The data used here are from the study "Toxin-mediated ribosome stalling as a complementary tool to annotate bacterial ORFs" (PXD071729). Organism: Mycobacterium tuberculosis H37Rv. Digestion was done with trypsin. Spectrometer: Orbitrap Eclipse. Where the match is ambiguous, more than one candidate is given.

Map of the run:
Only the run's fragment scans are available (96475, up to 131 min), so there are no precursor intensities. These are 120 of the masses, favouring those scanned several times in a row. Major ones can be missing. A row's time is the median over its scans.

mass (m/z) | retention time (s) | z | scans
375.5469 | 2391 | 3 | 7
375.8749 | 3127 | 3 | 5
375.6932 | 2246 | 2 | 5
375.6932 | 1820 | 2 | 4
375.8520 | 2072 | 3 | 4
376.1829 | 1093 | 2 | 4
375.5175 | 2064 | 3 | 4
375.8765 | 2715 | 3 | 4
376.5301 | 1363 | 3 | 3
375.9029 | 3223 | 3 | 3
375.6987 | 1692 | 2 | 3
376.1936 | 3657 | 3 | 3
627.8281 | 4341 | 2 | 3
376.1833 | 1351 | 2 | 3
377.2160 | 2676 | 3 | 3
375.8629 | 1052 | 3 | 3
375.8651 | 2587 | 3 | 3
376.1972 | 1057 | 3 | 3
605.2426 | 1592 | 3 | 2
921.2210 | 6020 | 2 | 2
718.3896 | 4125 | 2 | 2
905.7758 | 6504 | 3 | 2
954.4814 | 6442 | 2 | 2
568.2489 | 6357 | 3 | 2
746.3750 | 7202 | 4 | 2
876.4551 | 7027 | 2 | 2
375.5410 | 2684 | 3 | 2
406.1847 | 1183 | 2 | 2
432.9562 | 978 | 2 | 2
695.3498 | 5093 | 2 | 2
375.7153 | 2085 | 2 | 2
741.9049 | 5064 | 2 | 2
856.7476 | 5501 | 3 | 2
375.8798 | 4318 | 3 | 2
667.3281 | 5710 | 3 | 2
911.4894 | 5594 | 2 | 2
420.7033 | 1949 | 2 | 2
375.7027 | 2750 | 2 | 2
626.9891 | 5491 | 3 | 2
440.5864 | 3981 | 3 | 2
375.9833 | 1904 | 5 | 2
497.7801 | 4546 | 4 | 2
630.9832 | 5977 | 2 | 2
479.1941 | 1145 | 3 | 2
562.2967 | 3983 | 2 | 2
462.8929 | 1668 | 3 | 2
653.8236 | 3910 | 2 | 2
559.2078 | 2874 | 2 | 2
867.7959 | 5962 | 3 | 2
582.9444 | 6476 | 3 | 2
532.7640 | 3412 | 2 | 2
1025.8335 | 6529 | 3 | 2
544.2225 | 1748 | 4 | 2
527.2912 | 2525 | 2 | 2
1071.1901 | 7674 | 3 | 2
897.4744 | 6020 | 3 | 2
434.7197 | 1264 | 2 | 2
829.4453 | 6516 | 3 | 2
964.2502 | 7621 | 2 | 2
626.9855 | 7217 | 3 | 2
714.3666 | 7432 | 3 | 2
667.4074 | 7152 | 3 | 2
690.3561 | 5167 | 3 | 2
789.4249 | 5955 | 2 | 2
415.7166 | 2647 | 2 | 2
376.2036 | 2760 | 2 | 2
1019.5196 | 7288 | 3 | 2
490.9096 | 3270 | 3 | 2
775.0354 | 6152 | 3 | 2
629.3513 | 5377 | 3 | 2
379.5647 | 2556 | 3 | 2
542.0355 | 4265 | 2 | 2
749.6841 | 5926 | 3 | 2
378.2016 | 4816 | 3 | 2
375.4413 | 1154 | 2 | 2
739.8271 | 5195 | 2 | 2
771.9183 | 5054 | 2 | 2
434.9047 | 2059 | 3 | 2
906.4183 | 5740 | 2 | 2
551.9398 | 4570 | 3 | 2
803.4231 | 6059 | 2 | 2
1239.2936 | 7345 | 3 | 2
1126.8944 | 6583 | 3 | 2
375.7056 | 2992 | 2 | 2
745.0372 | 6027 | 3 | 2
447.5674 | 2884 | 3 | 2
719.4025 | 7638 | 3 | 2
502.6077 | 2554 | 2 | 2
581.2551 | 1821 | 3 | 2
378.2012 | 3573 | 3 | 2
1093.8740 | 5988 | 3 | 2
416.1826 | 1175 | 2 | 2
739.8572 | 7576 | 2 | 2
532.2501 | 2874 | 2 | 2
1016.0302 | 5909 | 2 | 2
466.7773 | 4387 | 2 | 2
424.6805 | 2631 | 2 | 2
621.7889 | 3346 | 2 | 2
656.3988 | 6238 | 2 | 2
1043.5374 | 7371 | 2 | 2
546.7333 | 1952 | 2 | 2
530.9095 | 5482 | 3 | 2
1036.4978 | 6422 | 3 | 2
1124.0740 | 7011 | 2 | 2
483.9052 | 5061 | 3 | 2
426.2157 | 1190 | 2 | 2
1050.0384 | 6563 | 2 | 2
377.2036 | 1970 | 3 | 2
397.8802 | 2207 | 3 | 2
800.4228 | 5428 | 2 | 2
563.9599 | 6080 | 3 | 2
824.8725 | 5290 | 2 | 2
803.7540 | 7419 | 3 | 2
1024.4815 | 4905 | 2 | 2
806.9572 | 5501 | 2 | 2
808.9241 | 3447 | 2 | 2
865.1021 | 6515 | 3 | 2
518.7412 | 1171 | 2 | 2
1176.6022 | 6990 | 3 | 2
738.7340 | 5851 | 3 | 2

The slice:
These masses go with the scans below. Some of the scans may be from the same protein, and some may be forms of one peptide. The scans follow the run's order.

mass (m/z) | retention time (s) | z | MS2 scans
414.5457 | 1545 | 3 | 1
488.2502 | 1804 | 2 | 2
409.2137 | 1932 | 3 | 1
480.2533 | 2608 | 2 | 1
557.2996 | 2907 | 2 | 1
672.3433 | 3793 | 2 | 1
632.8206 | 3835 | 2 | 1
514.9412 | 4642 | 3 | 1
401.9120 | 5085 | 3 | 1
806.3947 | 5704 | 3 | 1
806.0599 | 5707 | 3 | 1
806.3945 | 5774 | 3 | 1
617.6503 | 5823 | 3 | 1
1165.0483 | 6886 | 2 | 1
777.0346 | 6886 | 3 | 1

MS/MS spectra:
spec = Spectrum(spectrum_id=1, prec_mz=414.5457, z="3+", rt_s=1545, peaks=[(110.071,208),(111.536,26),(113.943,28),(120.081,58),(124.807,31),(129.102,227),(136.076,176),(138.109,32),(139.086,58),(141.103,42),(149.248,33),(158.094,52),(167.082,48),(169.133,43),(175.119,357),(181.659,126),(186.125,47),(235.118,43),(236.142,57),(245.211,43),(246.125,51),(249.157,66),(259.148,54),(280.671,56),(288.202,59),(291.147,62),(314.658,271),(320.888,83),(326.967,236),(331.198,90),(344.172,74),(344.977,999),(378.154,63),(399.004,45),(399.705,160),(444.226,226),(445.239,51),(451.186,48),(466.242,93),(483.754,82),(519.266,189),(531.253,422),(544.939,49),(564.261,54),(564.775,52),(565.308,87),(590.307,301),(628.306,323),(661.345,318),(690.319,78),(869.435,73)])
Annotated peaks: y_1 at 175.119 | y_4 at 519.266 | y_5 at 590.307 | y_6 at 661.345 | y_7^2 at 399.705 | y_8 at 869.435 | y_9^2 at 483.754 | b_4 at 444.226 | b_5^2 at 291.147 | y_1-17 at 158.094 | y_2-17 at 344.172 | b_5-17 at 564.261 | imm. H at 110.071
Best hit: M[+15.9949]KPAHAAASWR [0.99]
Source protein: Glucose-6-phosphate 1-dehydrogenase 2 (zwf2, P9WN73)

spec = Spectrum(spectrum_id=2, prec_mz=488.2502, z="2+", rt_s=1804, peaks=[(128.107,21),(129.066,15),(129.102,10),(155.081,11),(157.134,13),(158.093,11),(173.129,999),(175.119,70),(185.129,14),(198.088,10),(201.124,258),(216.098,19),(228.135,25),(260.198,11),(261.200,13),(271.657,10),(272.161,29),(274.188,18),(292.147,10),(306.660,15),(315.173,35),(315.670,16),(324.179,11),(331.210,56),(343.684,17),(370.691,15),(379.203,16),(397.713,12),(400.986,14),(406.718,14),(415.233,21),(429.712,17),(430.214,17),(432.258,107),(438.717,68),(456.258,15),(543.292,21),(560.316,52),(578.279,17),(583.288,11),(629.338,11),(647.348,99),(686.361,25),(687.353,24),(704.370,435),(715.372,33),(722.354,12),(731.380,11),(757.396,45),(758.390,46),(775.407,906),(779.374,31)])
Annotated peaks: y_1 at 175.119 | y_2 at 274.188 | y_6 at 722.354 | y_7 at 779.374 | y_8^2 at 438.717 | y_1-17 at 158.093 | y_7-64 at 715.372 | y_8-64^2 at 406.718 | y_8-18^2 at 429.712 | y_8-18^2 13C at 430.214
Best hit: VPGTAM[+15.9949]EVR [0.90]
Source protein: Glucose-6-phosphate 1-dehydrogenase 2 (zwf2, P9WN73)
Likely co-fragmented peptide: SLAGSQTGVR (2+), giving b_2 at 201.124 | b_3 at 272.161 | y_3 at 331.210 | y_4 at 432.258 | y_5 at 560.316 | y_6 at 647.348 | y_7 at 704.370 | y_8 at 775.407

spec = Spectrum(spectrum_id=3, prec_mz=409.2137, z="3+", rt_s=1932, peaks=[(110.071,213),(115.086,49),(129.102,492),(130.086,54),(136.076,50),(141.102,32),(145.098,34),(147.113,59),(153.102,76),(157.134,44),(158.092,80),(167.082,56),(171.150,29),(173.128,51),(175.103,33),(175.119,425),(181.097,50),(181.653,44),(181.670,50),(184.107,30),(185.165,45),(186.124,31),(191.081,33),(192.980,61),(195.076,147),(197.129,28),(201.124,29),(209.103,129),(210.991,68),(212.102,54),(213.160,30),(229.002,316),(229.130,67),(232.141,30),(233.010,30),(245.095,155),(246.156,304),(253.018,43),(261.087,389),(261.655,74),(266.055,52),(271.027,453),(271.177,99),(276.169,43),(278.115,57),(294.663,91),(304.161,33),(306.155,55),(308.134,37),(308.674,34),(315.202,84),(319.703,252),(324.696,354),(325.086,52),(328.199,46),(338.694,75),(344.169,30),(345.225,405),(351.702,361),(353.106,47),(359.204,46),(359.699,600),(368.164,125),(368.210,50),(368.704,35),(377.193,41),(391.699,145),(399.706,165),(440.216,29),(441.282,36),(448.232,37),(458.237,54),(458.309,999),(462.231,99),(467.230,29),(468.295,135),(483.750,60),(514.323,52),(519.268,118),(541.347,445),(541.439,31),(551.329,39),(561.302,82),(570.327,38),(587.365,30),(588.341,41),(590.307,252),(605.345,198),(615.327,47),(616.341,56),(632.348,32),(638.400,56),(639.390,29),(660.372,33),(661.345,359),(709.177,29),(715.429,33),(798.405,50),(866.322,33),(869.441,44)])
Relative to scan 1, the neutral mass is about 16.00 Da lighter. Recurring here: that scan's y_1, y_4, y_5, y_6, y_7^2, y_8 and y_9^2.
Annotated peaks: y_1 at 175.119 | y_3 at 448.232 | y_4 at 519.268 | y_5 at 590.307 | y_6 at 661.345 | y_7 at 798.405 | y_7^2 at 399.706 | y_8 at 869.441 | y_9^2 at 483.750 | y_1-17 at 158.092 | y_2-17 at 344.169 | imm. H at 110.071
Best hit: MKPAHAAASWR [0.99]
Source protein: Glucose-6-phosphate 1-dehydrogenase 2 (zwf2, P9WN73)

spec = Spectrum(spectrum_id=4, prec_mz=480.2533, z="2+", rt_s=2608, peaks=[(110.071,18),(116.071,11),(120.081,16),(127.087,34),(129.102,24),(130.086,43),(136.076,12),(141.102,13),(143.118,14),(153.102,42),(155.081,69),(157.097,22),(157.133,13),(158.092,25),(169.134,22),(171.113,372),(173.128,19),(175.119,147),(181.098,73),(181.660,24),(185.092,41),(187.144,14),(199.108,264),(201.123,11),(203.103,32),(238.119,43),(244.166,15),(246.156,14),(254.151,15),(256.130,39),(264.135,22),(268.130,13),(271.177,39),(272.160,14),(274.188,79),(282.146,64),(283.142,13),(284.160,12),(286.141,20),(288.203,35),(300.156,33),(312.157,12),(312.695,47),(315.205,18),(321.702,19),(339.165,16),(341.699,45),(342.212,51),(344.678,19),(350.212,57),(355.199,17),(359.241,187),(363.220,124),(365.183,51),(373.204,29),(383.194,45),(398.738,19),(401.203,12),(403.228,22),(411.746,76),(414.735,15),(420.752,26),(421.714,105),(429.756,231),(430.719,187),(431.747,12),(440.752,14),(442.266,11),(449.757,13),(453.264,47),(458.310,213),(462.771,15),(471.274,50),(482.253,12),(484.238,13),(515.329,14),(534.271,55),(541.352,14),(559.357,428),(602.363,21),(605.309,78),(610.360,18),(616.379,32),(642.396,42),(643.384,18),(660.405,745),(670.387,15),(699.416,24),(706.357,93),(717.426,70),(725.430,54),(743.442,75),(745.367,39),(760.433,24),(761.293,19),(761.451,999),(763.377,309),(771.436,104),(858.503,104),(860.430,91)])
Compared with scan 2, the neutral mass is about 15.99 Da lighter. The peaks in common include scan 2's y_1 and y_2. Moved by the same mass, divided by the ion's charge: scan 2's y_6 to 706.357, y_7 to 763.377, y_8^2 to 430.719.
Annotated peaks: y_1 at 175.119 | y_2 at 274.188 | y_3 at 403.228 | y_4 at 534.271 | y_5 at 605.309 | y_6 at 706.357 | y_7 at 763.377 | y_8 at 860.430 | y_8^2 at 430.719 | b_3 at 254.151 | b_4 at 355.199 | y_1-17 at 158.092 | y_6-18^2 at 344.678 | y_7-18 at 745.367 | y_8-18^2 at 421.714 | a_2 at 169.134
Best hit: VPGTAMEVR [0.99]
Source protein: Glucose-6-phosphate 1-dehydrogenase 2 (zwf2, P9WN73)
Likely co-fragmented peptide: TPTTTVAIR (2+), giving b_2 at 199.108 | y_2 at 288.203 | b_3 at 300.156 | y_3 at 359.241 | b_4 at 401.203 | y_4 at 458.310 | y_5 at 559.357 | y_6 at 660.405 | y_7 at 761.451 | y_8 at 858.503

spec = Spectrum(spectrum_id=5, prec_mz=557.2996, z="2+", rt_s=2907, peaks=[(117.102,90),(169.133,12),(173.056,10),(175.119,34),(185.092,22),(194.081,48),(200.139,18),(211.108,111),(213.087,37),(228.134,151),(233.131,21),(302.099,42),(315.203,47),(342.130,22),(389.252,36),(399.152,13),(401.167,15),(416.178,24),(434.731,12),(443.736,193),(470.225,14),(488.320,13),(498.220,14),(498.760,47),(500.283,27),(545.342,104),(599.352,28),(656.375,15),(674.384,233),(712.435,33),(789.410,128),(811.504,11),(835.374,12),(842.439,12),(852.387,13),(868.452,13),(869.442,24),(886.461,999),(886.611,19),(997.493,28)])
Annotated peaks: y_1 at 175.119 | y_3 at 389.252 | y_4 at 488.320 | y_5 at 545.342 | y_6 at 674.384 | y_7 at 789.410 | y_8 at 886.461 | y_8^2 at 443.736 | b_2 at 228.134 | y_6-18 at 656.375 | y_8-18 at 868.452 | y_8-17 at 869.442 | y_8-18^2 at 434.731 | y_9-17 at 997.493 | y_9-18^2 at 498.760 | b_2-17 at 211.108 | a_2 at 200.139 | int(PD-28) at 185.092 | int(PD) at 213.087 | int(DEG) at 302.099 | int(PDE) at 342.130 | int(PDEG) at 399.152 | int(DEGV) at 401.167 | int(PDEGV) at 498.220
Best hit: VQPDEGVTLR [0.99]
Source protein: Glucose-6-phosphate 1-dehydrogenase 2 (zwf2, P9WN73)

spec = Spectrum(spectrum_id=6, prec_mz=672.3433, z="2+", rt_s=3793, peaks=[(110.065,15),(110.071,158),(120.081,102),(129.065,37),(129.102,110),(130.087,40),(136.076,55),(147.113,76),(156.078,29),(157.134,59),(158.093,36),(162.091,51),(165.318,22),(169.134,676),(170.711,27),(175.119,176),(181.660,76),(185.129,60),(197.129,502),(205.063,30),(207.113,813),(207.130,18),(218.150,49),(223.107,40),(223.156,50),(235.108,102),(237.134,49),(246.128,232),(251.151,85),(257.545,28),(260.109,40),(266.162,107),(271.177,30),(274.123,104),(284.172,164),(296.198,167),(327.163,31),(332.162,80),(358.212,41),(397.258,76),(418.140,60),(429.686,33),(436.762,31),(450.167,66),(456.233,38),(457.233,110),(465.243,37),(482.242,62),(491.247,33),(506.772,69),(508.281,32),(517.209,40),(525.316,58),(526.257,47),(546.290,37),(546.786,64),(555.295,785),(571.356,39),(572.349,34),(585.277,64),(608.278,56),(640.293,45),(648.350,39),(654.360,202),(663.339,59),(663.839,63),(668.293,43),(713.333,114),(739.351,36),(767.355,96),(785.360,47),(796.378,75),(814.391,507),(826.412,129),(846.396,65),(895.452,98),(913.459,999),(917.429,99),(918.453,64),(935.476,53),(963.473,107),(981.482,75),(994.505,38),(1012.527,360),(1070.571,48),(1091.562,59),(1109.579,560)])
Annotated peaks: y_1 at 147.113 | y_2 at 284.172 | y_3 at 397.258 | y_4 at 525.316 | y_5 at 654.360 | y_6 at 814.391 | y_7 at 913.459 | y_7^2 at 457.233 | y_8 at 1012.527 | y_8^2 at 506.772 | y_9 at 1109.579 | y_9^2 at 555.295 | b_2 at 235.108 | b_3 at 332.162 | y_1-18 at 129.102 | y_1-17 at 130.087 | y_2-18 at 266.162 | y_6-18 at 796.378 | y_7-18 at 895.452 | y_9-18 at 1091.562 | y_9-18^2 at 546.290 | y_9-17^2 at 546.786 | a_2 at 207.113 | precursor-18^2 at 663.339 | int(PV-28) at 169.134 | int(PV) at 197.129 | int(LH-28) at 223.156 | int(LH) at 251.151 | int(VC[+57.0215]) at 260.109 | int(PVV) at 296.198 | int(C[+57.0215]EQ) at 418.140 | int(PVVC[+57.0215]) at 456.233 | int(VC[+57.0215]EQ) at 517.209 | int(PVVC[+57.0215]EQ) at 713.333 | imm. H at 110.071 | imm. F at 120.081 | precursor-18^2 13C at 663.839
Best hit: SFPVVC[+57.0215]EQLHK [0.99]
Source protein: Glucose-6-phosphate 1-dehydrogenase 2 (zwf2, P9WN73)

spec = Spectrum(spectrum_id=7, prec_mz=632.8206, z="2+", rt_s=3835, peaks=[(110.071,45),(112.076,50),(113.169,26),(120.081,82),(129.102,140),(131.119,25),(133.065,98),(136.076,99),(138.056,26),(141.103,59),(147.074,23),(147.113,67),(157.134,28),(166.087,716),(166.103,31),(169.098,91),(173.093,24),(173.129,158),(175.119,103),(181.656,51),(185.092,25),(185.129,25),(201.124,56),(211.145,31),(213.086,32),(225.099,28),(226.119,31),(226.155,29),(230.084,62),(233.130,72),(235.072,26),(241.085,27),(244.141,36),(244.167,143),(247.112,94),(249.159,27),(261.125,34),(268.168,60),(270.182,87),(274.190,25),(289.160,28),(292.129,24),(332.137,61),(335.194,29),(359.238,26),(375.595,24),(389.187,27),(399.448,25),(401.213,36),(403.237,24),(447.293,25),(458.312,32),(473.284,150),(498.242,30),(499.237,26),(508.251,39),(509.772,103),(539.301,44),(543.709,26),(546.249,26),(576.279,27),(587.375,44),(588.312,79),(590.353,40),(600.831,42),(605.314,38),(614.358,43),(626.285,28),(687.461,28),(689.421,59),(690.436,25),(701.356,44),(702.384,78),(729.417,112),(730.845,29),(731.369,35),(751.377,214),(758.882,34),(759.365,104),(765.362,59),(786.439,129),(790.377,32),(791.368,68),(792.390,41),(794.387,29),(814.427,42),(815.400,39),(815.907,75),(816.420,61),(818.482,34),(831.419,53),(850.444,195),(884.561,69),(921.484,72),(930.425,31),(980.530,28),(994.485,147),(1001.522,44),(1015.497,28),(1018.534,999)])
Annotated peaks: y_1 at 175.119 | y_2 at 289.160 | y_4 at 473.284 | y_5 at 588.312 | y_6 at 751.377 | y_7 at 850.444 | y_8 at 921.484 | y_9 at 1018.534 | y_9^2 at 509.772 | b_2 at 247.112 | int(PAV) at 268.168 | imm. Y at 136.076
Best hit: VM[+15.9949]PAVYDLANR [0.99]
Source protein: Glucose-6-phosphate 1-dehydrogenase 2 (zwf2, P9WN73)

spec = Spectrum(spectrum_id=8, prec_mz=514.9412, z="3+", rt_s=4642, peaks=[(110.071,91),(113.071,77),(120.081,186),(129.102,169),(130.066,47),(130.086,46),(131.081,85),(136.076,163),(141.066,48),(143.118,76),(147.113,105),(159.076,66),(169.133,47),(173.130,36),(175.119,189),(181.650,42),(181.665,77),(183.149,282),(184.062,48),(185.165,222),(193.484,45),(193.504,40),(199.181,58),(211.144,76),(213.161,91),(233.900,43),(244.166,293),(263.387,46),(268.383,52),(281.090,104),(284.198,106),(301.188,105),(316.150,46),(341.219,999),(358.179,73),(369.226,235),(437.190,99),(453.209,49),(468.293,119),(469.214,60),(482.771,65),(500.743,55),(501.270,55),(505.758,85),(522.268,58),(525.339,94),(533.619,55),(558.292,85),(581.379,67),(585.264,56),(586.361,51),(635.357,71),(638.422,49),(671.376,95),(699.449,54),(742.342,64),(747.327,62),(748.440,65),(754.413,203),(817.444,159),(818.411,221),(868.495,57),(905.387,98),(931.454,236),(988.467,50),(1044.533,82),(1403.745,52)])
Annotated peaks: y_1 at 147.113 | y_2 at 244.166 | y_3 at 341.219 | y_5 at 525.339 | y_6 at 638.422 | b_2 at 159.076 | b_9 at 905.387 | y_1-18 at 129.102 | y_1-17 at 130.086 | b_2-18 at 141.066 | a_2 at 131.081 | imm. H at 110.071 | imm. F at 120.081 | imm. Y at 136.076
Best hit: GTGGNHAFYLAIPPK [0.90]
Source protein: Glucose-6-phosphate 1-dehydrogenase 2 (zwf2, P9WN73)

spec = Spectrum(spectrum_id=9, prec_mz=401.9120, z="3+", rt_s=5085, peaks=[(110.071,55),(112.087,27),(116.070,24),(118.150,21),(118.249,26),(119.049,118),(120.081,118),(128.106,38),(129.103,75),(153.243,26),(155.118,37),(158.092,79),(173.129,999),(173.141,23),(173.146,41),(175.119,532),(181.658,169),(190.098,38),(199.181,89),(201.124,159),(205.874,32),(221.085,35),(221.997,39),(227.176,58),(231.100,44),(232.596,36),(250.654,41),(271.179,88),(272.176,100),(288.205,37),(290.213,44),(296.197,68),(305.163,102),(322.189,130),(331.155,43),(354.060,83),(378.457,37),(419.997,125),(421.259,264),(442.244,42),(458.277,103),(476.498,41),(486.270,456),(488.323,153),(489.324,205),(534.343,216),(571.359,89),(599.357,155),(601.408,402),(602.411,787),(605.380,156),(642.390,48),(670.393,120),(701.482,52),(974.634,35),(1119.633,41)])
Annotated peaks: y_1 at 175.119 | y_2 at 322.189 | y_3 at 421.259 | y_4 at 534.343 | y_5 at 605.380 | b_4 at 486.270 | b_5 at 599.357 | b_6 at 670.393 | y_1-17 at 158.092 | y_2-17 at 305.163 | b_2-17^2 at 120.081 | a_4 at 458.277 | a_5 at 571.359 | imm. R-17 at 112.087
Best hit: RVTEIALVFR [0.99]
Source protein: Glucose-6-phosphate 1-dehydrogenase 2 (zwf2, P9WN73)

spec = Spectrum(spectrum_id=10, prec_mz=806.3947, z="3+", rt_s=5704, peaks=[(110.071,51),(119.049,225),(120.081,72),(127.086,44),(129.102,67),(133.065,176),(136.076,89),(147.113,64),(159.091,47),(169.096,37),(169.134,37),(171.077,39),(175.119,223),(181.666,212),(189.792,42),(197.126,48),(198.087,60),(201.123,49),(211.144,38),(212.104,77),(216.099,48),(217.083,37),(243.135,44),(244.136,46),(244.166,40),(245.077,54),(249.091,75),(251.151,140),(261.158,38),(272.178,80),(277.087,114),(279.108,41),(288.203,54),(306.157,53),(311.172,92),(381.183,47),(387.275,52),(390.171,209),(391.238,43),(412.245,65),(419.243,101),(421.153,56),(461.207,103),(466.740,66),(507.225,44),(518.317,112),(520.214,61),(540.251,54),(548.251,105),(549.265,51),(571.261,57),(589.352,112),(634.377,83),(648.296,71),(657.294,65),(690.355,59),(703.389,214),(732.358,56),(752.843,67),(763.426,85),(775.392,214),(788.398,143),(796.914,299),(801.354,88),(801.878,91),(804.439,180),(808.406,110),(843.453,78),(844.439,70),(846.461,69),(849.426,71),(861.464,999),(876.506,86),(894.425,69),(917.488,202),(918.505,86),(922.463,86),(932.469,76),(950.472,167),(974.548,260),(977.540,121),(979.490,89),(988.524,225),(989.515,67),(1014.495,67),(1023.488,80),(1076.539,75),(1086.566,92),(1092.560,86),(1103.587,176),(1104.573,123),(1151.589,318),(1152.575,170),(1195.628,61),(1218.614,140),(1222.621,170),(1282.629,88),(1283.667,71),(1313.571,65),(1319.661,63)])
Annotated peaks: y_1 at 175.119 | y_2 at 288.203 | y_3 at 387.275 | y_4 at 518.317 | y_5 at 589.352 | y_6 at 703.389 | y_7 at 804.439 | y_8 at 861.464 | y_9 at 974.548 | y_10 at 1103.587 | y_11 at 1218.614 | y_12 at 1319.661 | b_2 at 169.096 | b_3 at 306.157 | b_4 at 419.243 | b_8 at 849.426 | b_9 at 950.472 | b_10^2 at 549.265 | b_12 at 1313.571 | b_12^2 at 657.294 | y_4-17^2 at 251.151 | y_8-18 at 843.453 | y_8-17 at 844.439 | y_10-17 at 1086.566 | b_9-18 at 932.469 | b_9-18^2 at 466.740 | b_10-18^2 at 540.251 | b_12-18^2 at 648.296 | imm. H at 110.071 | imm. F at 120.081
Best hit: APHLPFDATM[+15.9949]TDELGTNAMVIR isolated at M+1 [0.99]
Source protein: Glucose-6-phosphate 1-dehydrogenase 2 (zwf2, P9WN73)

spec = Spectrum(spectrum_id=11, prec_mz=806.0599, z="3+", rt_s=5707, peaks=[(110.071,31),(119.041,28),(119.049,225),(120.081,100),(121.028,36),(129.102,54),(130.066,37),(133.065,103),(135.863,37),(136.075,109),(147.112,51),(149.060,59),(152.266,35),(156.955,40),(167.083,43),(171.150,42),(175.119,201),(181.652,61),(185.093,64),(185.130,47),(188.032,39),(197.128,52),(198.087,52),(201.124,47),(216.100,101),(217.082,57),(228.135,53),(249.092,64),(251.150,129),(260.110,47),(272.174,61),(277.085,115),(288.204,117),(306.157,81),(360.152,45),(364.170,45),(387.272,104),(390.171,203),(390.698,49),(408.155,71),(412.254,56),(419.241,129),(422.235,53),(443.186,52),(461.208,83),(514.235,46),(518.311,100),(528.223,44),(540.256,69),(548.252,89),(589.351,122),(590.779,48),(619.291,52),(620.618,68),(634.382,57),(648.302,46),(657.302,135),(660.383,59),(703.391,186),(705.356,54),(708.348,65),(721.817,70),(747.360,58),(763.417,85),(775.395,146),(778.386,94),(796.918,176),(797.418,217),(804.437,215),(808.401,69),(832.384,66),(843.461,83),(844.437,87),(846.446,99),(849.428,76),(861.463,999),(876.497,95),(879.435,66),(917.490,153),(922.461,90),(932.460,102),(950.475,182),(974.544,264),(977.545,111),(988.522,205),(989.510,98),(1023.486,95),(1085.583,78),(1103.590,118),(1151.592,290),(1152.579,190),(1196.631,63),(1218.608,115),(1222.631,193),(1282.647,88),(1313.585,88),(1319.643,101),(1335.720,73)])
Annotated peaks: y_1 at 175.119 | y_2 at 288.204 | y_3 at 387.272 | y_4 at 518.311 | y_5 at 589.351 | y_6 at 703.391 | y_7 at 804.437 | y_8 at 861.463 | y_9 at 974.544 | y_10 at 1103.590 | y_11 at 1218.608 | b_3 at 306.157 | b_4 at 419.241 | b_7 at 778.386 | b_8 at 849.428 | b_9 at 950.475 | b_12 at 1313.585 | b_12^2 at 657.302 | b_13^2 at 721.817 | y_4-17^2 at 251.150 | y_8-18 at 843.461 | y_8-17 at 844.437 | y_8-18^2 at 422.235 | y_10-18 at 1085.583 | b_9-18 at 932.460 | b_10-18^2 at 540.256 | b_11-18^2 at 590.779 | int(TN-18) at 198.087 | int(TN) at 216.100 | int(TD) at 217.082 | int(TM[+15.9949]) at 249.092 | imm. H at 110.071 | imm. F at 120.081
Best hit: APHLPFDATM[+15.9949]TDELGTNAMVIR [0.99]
Source protein: Glucose-6-phosphate 1-dehydrogenase 2 (zwf2, P9WN73)

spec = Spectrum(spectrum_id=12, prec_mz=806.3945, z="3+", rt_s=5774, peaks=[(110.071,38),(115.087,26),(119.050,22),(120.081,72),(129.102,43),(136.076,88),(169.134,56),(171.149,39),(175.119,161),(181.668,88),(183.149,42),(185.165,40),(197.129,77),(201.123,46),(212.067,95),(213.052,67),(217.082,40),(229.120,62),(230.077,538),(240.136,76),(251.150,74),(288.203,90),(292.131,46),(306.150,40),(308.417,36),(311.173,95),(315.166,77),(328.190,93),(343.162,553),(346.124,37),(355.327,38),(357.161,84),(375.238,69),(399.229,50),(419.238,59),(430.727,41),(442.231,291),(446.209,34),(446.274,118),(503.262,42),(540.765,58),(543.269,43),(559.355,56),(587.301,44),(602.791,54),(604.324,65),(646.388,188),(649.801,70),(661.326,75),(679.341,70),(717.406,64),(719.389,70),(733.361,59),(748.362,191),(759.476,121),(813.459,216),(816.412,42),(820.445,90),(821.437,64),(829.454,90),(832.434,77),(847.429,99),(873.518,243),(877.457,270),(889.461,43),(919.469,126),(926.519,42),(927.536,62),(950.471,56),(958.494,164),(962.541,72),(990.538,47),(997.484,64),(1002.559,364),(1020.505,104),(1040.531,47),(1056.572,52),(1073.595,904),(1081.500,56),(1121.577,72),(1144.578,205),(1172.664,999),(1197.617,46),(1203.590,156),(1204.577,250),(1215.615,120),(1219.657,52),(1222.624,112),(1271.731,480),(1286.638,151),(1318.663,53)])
Annotated peaks: y_1 at 175.119 | y_2 at 288.203 | y_6 at 719.389 | y_7 at 820.445 | y_8 at 877.457 | y_9 at 990.538 | b_3 at 306.150 | b_4 at 419.238 | b_9 at 950.471 | b_10 at 1081.500 | y_8-64 at 813.459 | imm. H at 110.071 | imm. F at 120.081
Best hit: APHLPFDATMTDELGTNAM[+15.9949]VIR isolated at M+1 [0.90]
Source protein: Glucose-6-phosphate 1-dehydrogenase 2 (zwf2, P9WN73)

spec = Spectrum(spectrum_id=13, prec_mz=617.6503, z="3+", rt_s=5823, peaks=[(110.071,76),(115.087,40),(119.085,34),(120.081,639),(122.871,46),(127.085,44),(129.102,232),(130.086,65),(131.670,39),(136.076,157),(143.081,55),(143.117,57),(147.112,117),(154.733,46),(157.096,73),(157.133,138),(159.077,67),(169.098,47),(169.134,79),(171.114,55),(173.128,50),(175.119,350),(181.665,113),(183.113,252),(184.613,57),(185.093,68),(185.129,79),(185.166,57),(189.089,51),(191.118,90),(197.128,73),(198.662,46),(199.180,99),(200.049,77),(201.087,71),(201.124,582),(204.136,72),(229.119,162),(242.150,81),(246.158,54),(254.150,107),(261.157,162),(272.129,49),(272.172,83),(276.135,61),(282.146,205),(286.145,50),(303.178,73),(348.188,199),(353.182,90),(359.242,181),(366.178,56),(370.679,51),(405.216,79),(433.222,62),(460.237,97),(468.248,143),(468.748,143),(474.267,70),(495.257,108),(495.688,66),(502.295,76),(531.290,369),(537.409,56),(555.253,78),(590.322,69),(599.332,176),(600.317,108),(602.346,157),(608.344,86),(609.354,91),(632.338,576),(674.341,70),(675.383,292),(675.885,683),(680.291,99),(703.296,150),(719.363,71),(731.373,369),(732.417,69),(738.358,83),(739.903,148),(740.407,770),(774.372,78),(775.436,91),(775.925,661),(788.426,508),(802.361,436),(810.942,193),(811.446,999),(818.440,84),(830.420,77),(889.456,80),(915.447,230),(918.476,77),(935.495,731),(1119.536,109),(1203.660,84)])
Annotated peaks: y_1 at 175.119 | y_2 at 246.158 | y_3 at 359.242 | y_4 at 474.267 | y_5 at 531.290 | y_6 at 632.338 | y_8 at 788.426 | y_9 at 935.495 | y_9^2 at 468.248 | b_2 at 185.129 | b_3 at 242.150 | b_7 at 703.296 | b_8 at 802.361 | b_9 at 915.447 | b_11 at 1119.536 | y_9-17 at 918.476 | b_8-64 at 738.358 | a_2 at 157.133 | int(FGVT) at 405.216 | imm. F at 120.081 | y_9^2 13C at 468.748
Best hit: IAGPC[+57.0215]GM[+15.9949]VIFGVTGDLAR isolated at M+1 [0.98]
Source protein: Glucose-6-phosphate 1-dehydrogenase 2 (zwf2, P9WN73)

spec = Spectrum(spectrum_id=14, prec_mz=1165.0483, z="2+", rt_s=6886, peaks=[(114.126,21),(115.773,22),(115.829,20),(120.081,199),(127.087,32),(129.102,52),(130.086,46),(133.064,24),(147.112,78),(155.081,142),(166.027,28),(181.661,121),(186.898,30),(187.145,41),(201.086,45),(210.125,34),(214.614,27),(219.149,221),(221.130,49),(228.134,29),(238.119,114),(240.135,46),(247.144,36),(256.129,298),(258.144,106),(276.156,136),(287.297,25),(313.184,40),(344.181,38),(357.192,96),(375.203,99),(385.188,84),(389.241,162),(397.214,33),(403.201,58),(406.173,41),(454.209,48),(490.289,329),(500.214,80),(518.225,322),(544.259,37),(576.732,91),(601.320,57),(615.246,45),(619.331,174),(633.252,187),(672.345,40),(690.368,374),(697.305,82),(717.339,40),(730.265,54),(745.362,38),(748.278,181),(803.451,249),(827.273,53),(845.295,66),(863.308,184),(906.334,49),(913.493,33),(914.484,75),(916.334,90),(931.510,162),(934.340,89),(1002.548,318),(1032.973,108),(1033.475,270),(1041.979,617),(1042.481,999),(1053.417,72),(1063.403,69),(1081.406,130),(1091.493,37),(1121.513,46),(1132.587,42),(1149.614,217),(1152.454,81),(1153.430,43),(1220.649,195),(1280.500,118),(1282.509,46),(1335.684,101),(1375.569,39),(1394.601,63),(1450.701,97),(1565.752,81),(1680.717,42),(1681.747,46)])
Annotated peaks: y_1 at 147.112 | y_2 at 276.156 | y_3 at 389.241 | y_4 at 490.289 | y_5 at 619.331 | y_6 at 690.368 | y_7 at 803.451 | y_8 at 931.510 | y_9 at 1002.548 | y_10 at 1149.614 | y_11 at 1220.649 | y_12 at 1335.684 | y_13 at 1450.701 | y_14 at 1565.752 | y_19^2 at 1041.979 | b_2 at 247.144 | y_1-18 at 129.102 | y_1-17 at 130.086 | y_2-18 at 258.144 | y_5-18 at 601.320 | y_8-18 at 913.493 | y_8-17 at 914.484 | y_10-17 at 1132.587 | y_13-17^2 at 717.339 | y_19-18^2 at 1032.973 | y_19-17^2 at 1033.475 | a_2 at 219.149 | int(PG-28) at 127.087 | int(PG) at 155.081 | int(AE) at 201.086 | int(PGT-18) at 238.119 | int(PGT) at 256.129 | int(ETL) at 344.181 | int(PGTF) at 403.201 | int(PGTFD) at 518.225 | int(PGTFDD) at 633.252 | imm. F at 120.081 | y_19^2 13C at 1042.481
Best hit: FVPGTFDDDDAFAQLAETLEK [0.99]
Source protein: Glucose-6-phosphate 1-dehydrogenase 2 (zwf2, P9WN73)

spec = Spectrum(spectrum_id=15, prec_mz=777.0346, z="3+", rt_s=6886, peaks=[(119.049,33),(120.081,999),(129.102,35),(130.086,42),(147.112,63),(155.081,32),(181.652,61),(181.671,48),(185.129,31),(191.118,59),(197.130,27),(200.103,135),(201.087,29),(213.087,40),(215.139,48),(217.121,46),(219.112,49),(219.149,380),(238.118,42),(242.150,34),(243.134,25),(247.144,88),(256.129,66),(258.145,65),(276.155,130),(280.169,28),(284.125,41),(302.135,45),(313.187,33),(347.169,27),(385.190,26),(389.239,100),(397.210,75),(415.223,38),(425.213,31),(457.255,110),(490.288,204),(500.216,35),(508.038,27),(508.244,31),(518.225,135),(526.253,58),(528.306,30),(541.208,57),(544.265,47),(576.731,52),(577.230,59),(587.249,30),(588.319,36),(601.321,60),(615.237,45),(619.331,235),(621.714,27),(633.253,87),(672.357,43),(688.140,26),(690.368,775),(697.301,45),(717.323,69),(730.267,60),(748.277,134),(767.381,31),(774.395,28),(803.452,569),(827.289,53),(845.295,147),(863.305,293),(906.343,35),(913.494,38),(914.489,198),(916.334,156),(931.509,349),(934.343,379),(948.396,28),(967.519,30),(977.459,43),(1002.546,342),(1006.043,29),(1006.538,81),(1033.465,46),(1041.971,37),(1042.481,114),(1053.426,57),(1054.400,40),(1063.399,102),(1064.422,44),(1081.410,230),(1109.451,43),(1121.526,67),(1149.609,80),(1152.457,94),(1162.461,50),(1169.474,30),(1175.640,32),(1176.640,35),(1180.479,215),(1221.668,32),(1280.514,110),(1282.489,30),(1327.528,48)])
Same neutral mass as scan 14, in a different charge state and at about the same time. Shared peaks include scan 14's y_4, y_5, y_6, y_7, y_8, y_9, y_10 and y_19^2.
Annotated peaks: y_1 at 147.112 | y_2 at 276.155 | y_3 at 389.239 | y_4 at 490.288 | y_5 at 619.331 | y_6 at 690.368 | y_7 at 803.452 | y_8 at 931.509 | y_9 at 1002.546 | y_10 at 1149.609 | y_19^2 at 1041.971 | b_2 at 247.144 | b_10 at 1109.451 | b_11 at 1180.479 | y_1-18 at 129.102 | y_1-17 at 130.086 | y_2-18 at 258.145 | y_5-18 at 601.321 | y_6-18 at 672.357 | y_8-18 at 913.494 | y_8-17 at 914.489 | y_8-18^2 at 457.255 | y_19-17^2 at 1033.465 | b_11-18 at 1162.461 | a_2 at 219.149 | int(PG) at 155.081 | int(LA) at 185.129 | int(AF-28) at 191.118 | int(VP) at 197.130 | int(AQ) at 200.103 | int(AE) at 201.087 | int(TL) at 215.139 | int(AF) at 219.112 | int(PGT-18) at 238.118 | int(QL) at 242.150 | int(LE) at 243.134 | int(PGT) at 256.129 | int(AET-18) at 284.125 | int(AET) at 302.135 | int(AQL) at 313.187 | int(FAQ) at 347.169 | int(PGTFD) at 518.225 | int(PGTFDD) at 633.253 | imm. F at 120.081
Best hit: FVPGTFDDDDAFAQLAETLEK [0.99]
Source protein: Glucose-6-phosphate 1-dehydrogenase 2 (zwf2, P9WN73)

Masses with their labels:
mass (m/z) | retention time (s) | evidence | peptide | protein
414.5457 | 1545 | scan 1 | M[+15.9949]KPAHAAASWR | zwf2
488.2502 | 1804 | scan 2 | VPGTAM[+15.9949]EVR | zwf2
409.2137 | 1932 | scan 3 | MKPAHAAASWR | zwf2
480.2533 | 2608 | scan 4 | VPGTAMEVR | zwf2
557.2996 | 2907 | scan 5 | VQPDEGVTLR | zwf2
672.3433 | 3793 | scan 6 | SFPVVC[+57.0215]EQLHK | zwf2
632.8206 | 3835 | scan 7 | VM[+15.9949]PAVYDLANR | zwf2
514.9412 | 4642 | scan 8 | GTGGNHAFYLAIPPK | zwf2
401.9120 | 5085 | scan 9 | RVTEIALVFR | zwf2
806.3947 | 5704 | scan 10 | APHLPFDATM[+15.9949]TDELGTNAMVIR isolated at M+1 | zwf2
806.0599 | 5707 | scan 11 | APHLPFDATM[+15.9949]TDELGTNAMVIR | zwf2
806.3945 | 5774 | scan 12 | APHLPFDATMTDELGTNAM[+15.9949]VIR isolated at M+1 | zwf2
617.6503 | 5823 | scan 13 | IAGPC[+57.0215]GM[+15.9949]VIFGVTGDLAR isolated at M+1 | zwf2
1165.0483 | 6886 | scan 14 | FVPGTFDDDDAFAQLAETLEK | zwf2
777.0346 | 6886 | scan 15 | FVPGTFDDDDAFAQLAETLEK | zwf2

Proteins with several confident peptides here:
- Scans 1, 2, 3, 4, 5, 6, 7, 8, 9, 10, 11, 12, 13, 14 and 15: 10 peptides of Glucose-6-phosphate 1-dehydrogenase 2 (zwf2, P9WN73). These scans cover residues 1-11, 25-42, 45-55, 107-127, 133-158, 371-380, 382-413 and 418-426 of its 514 residues.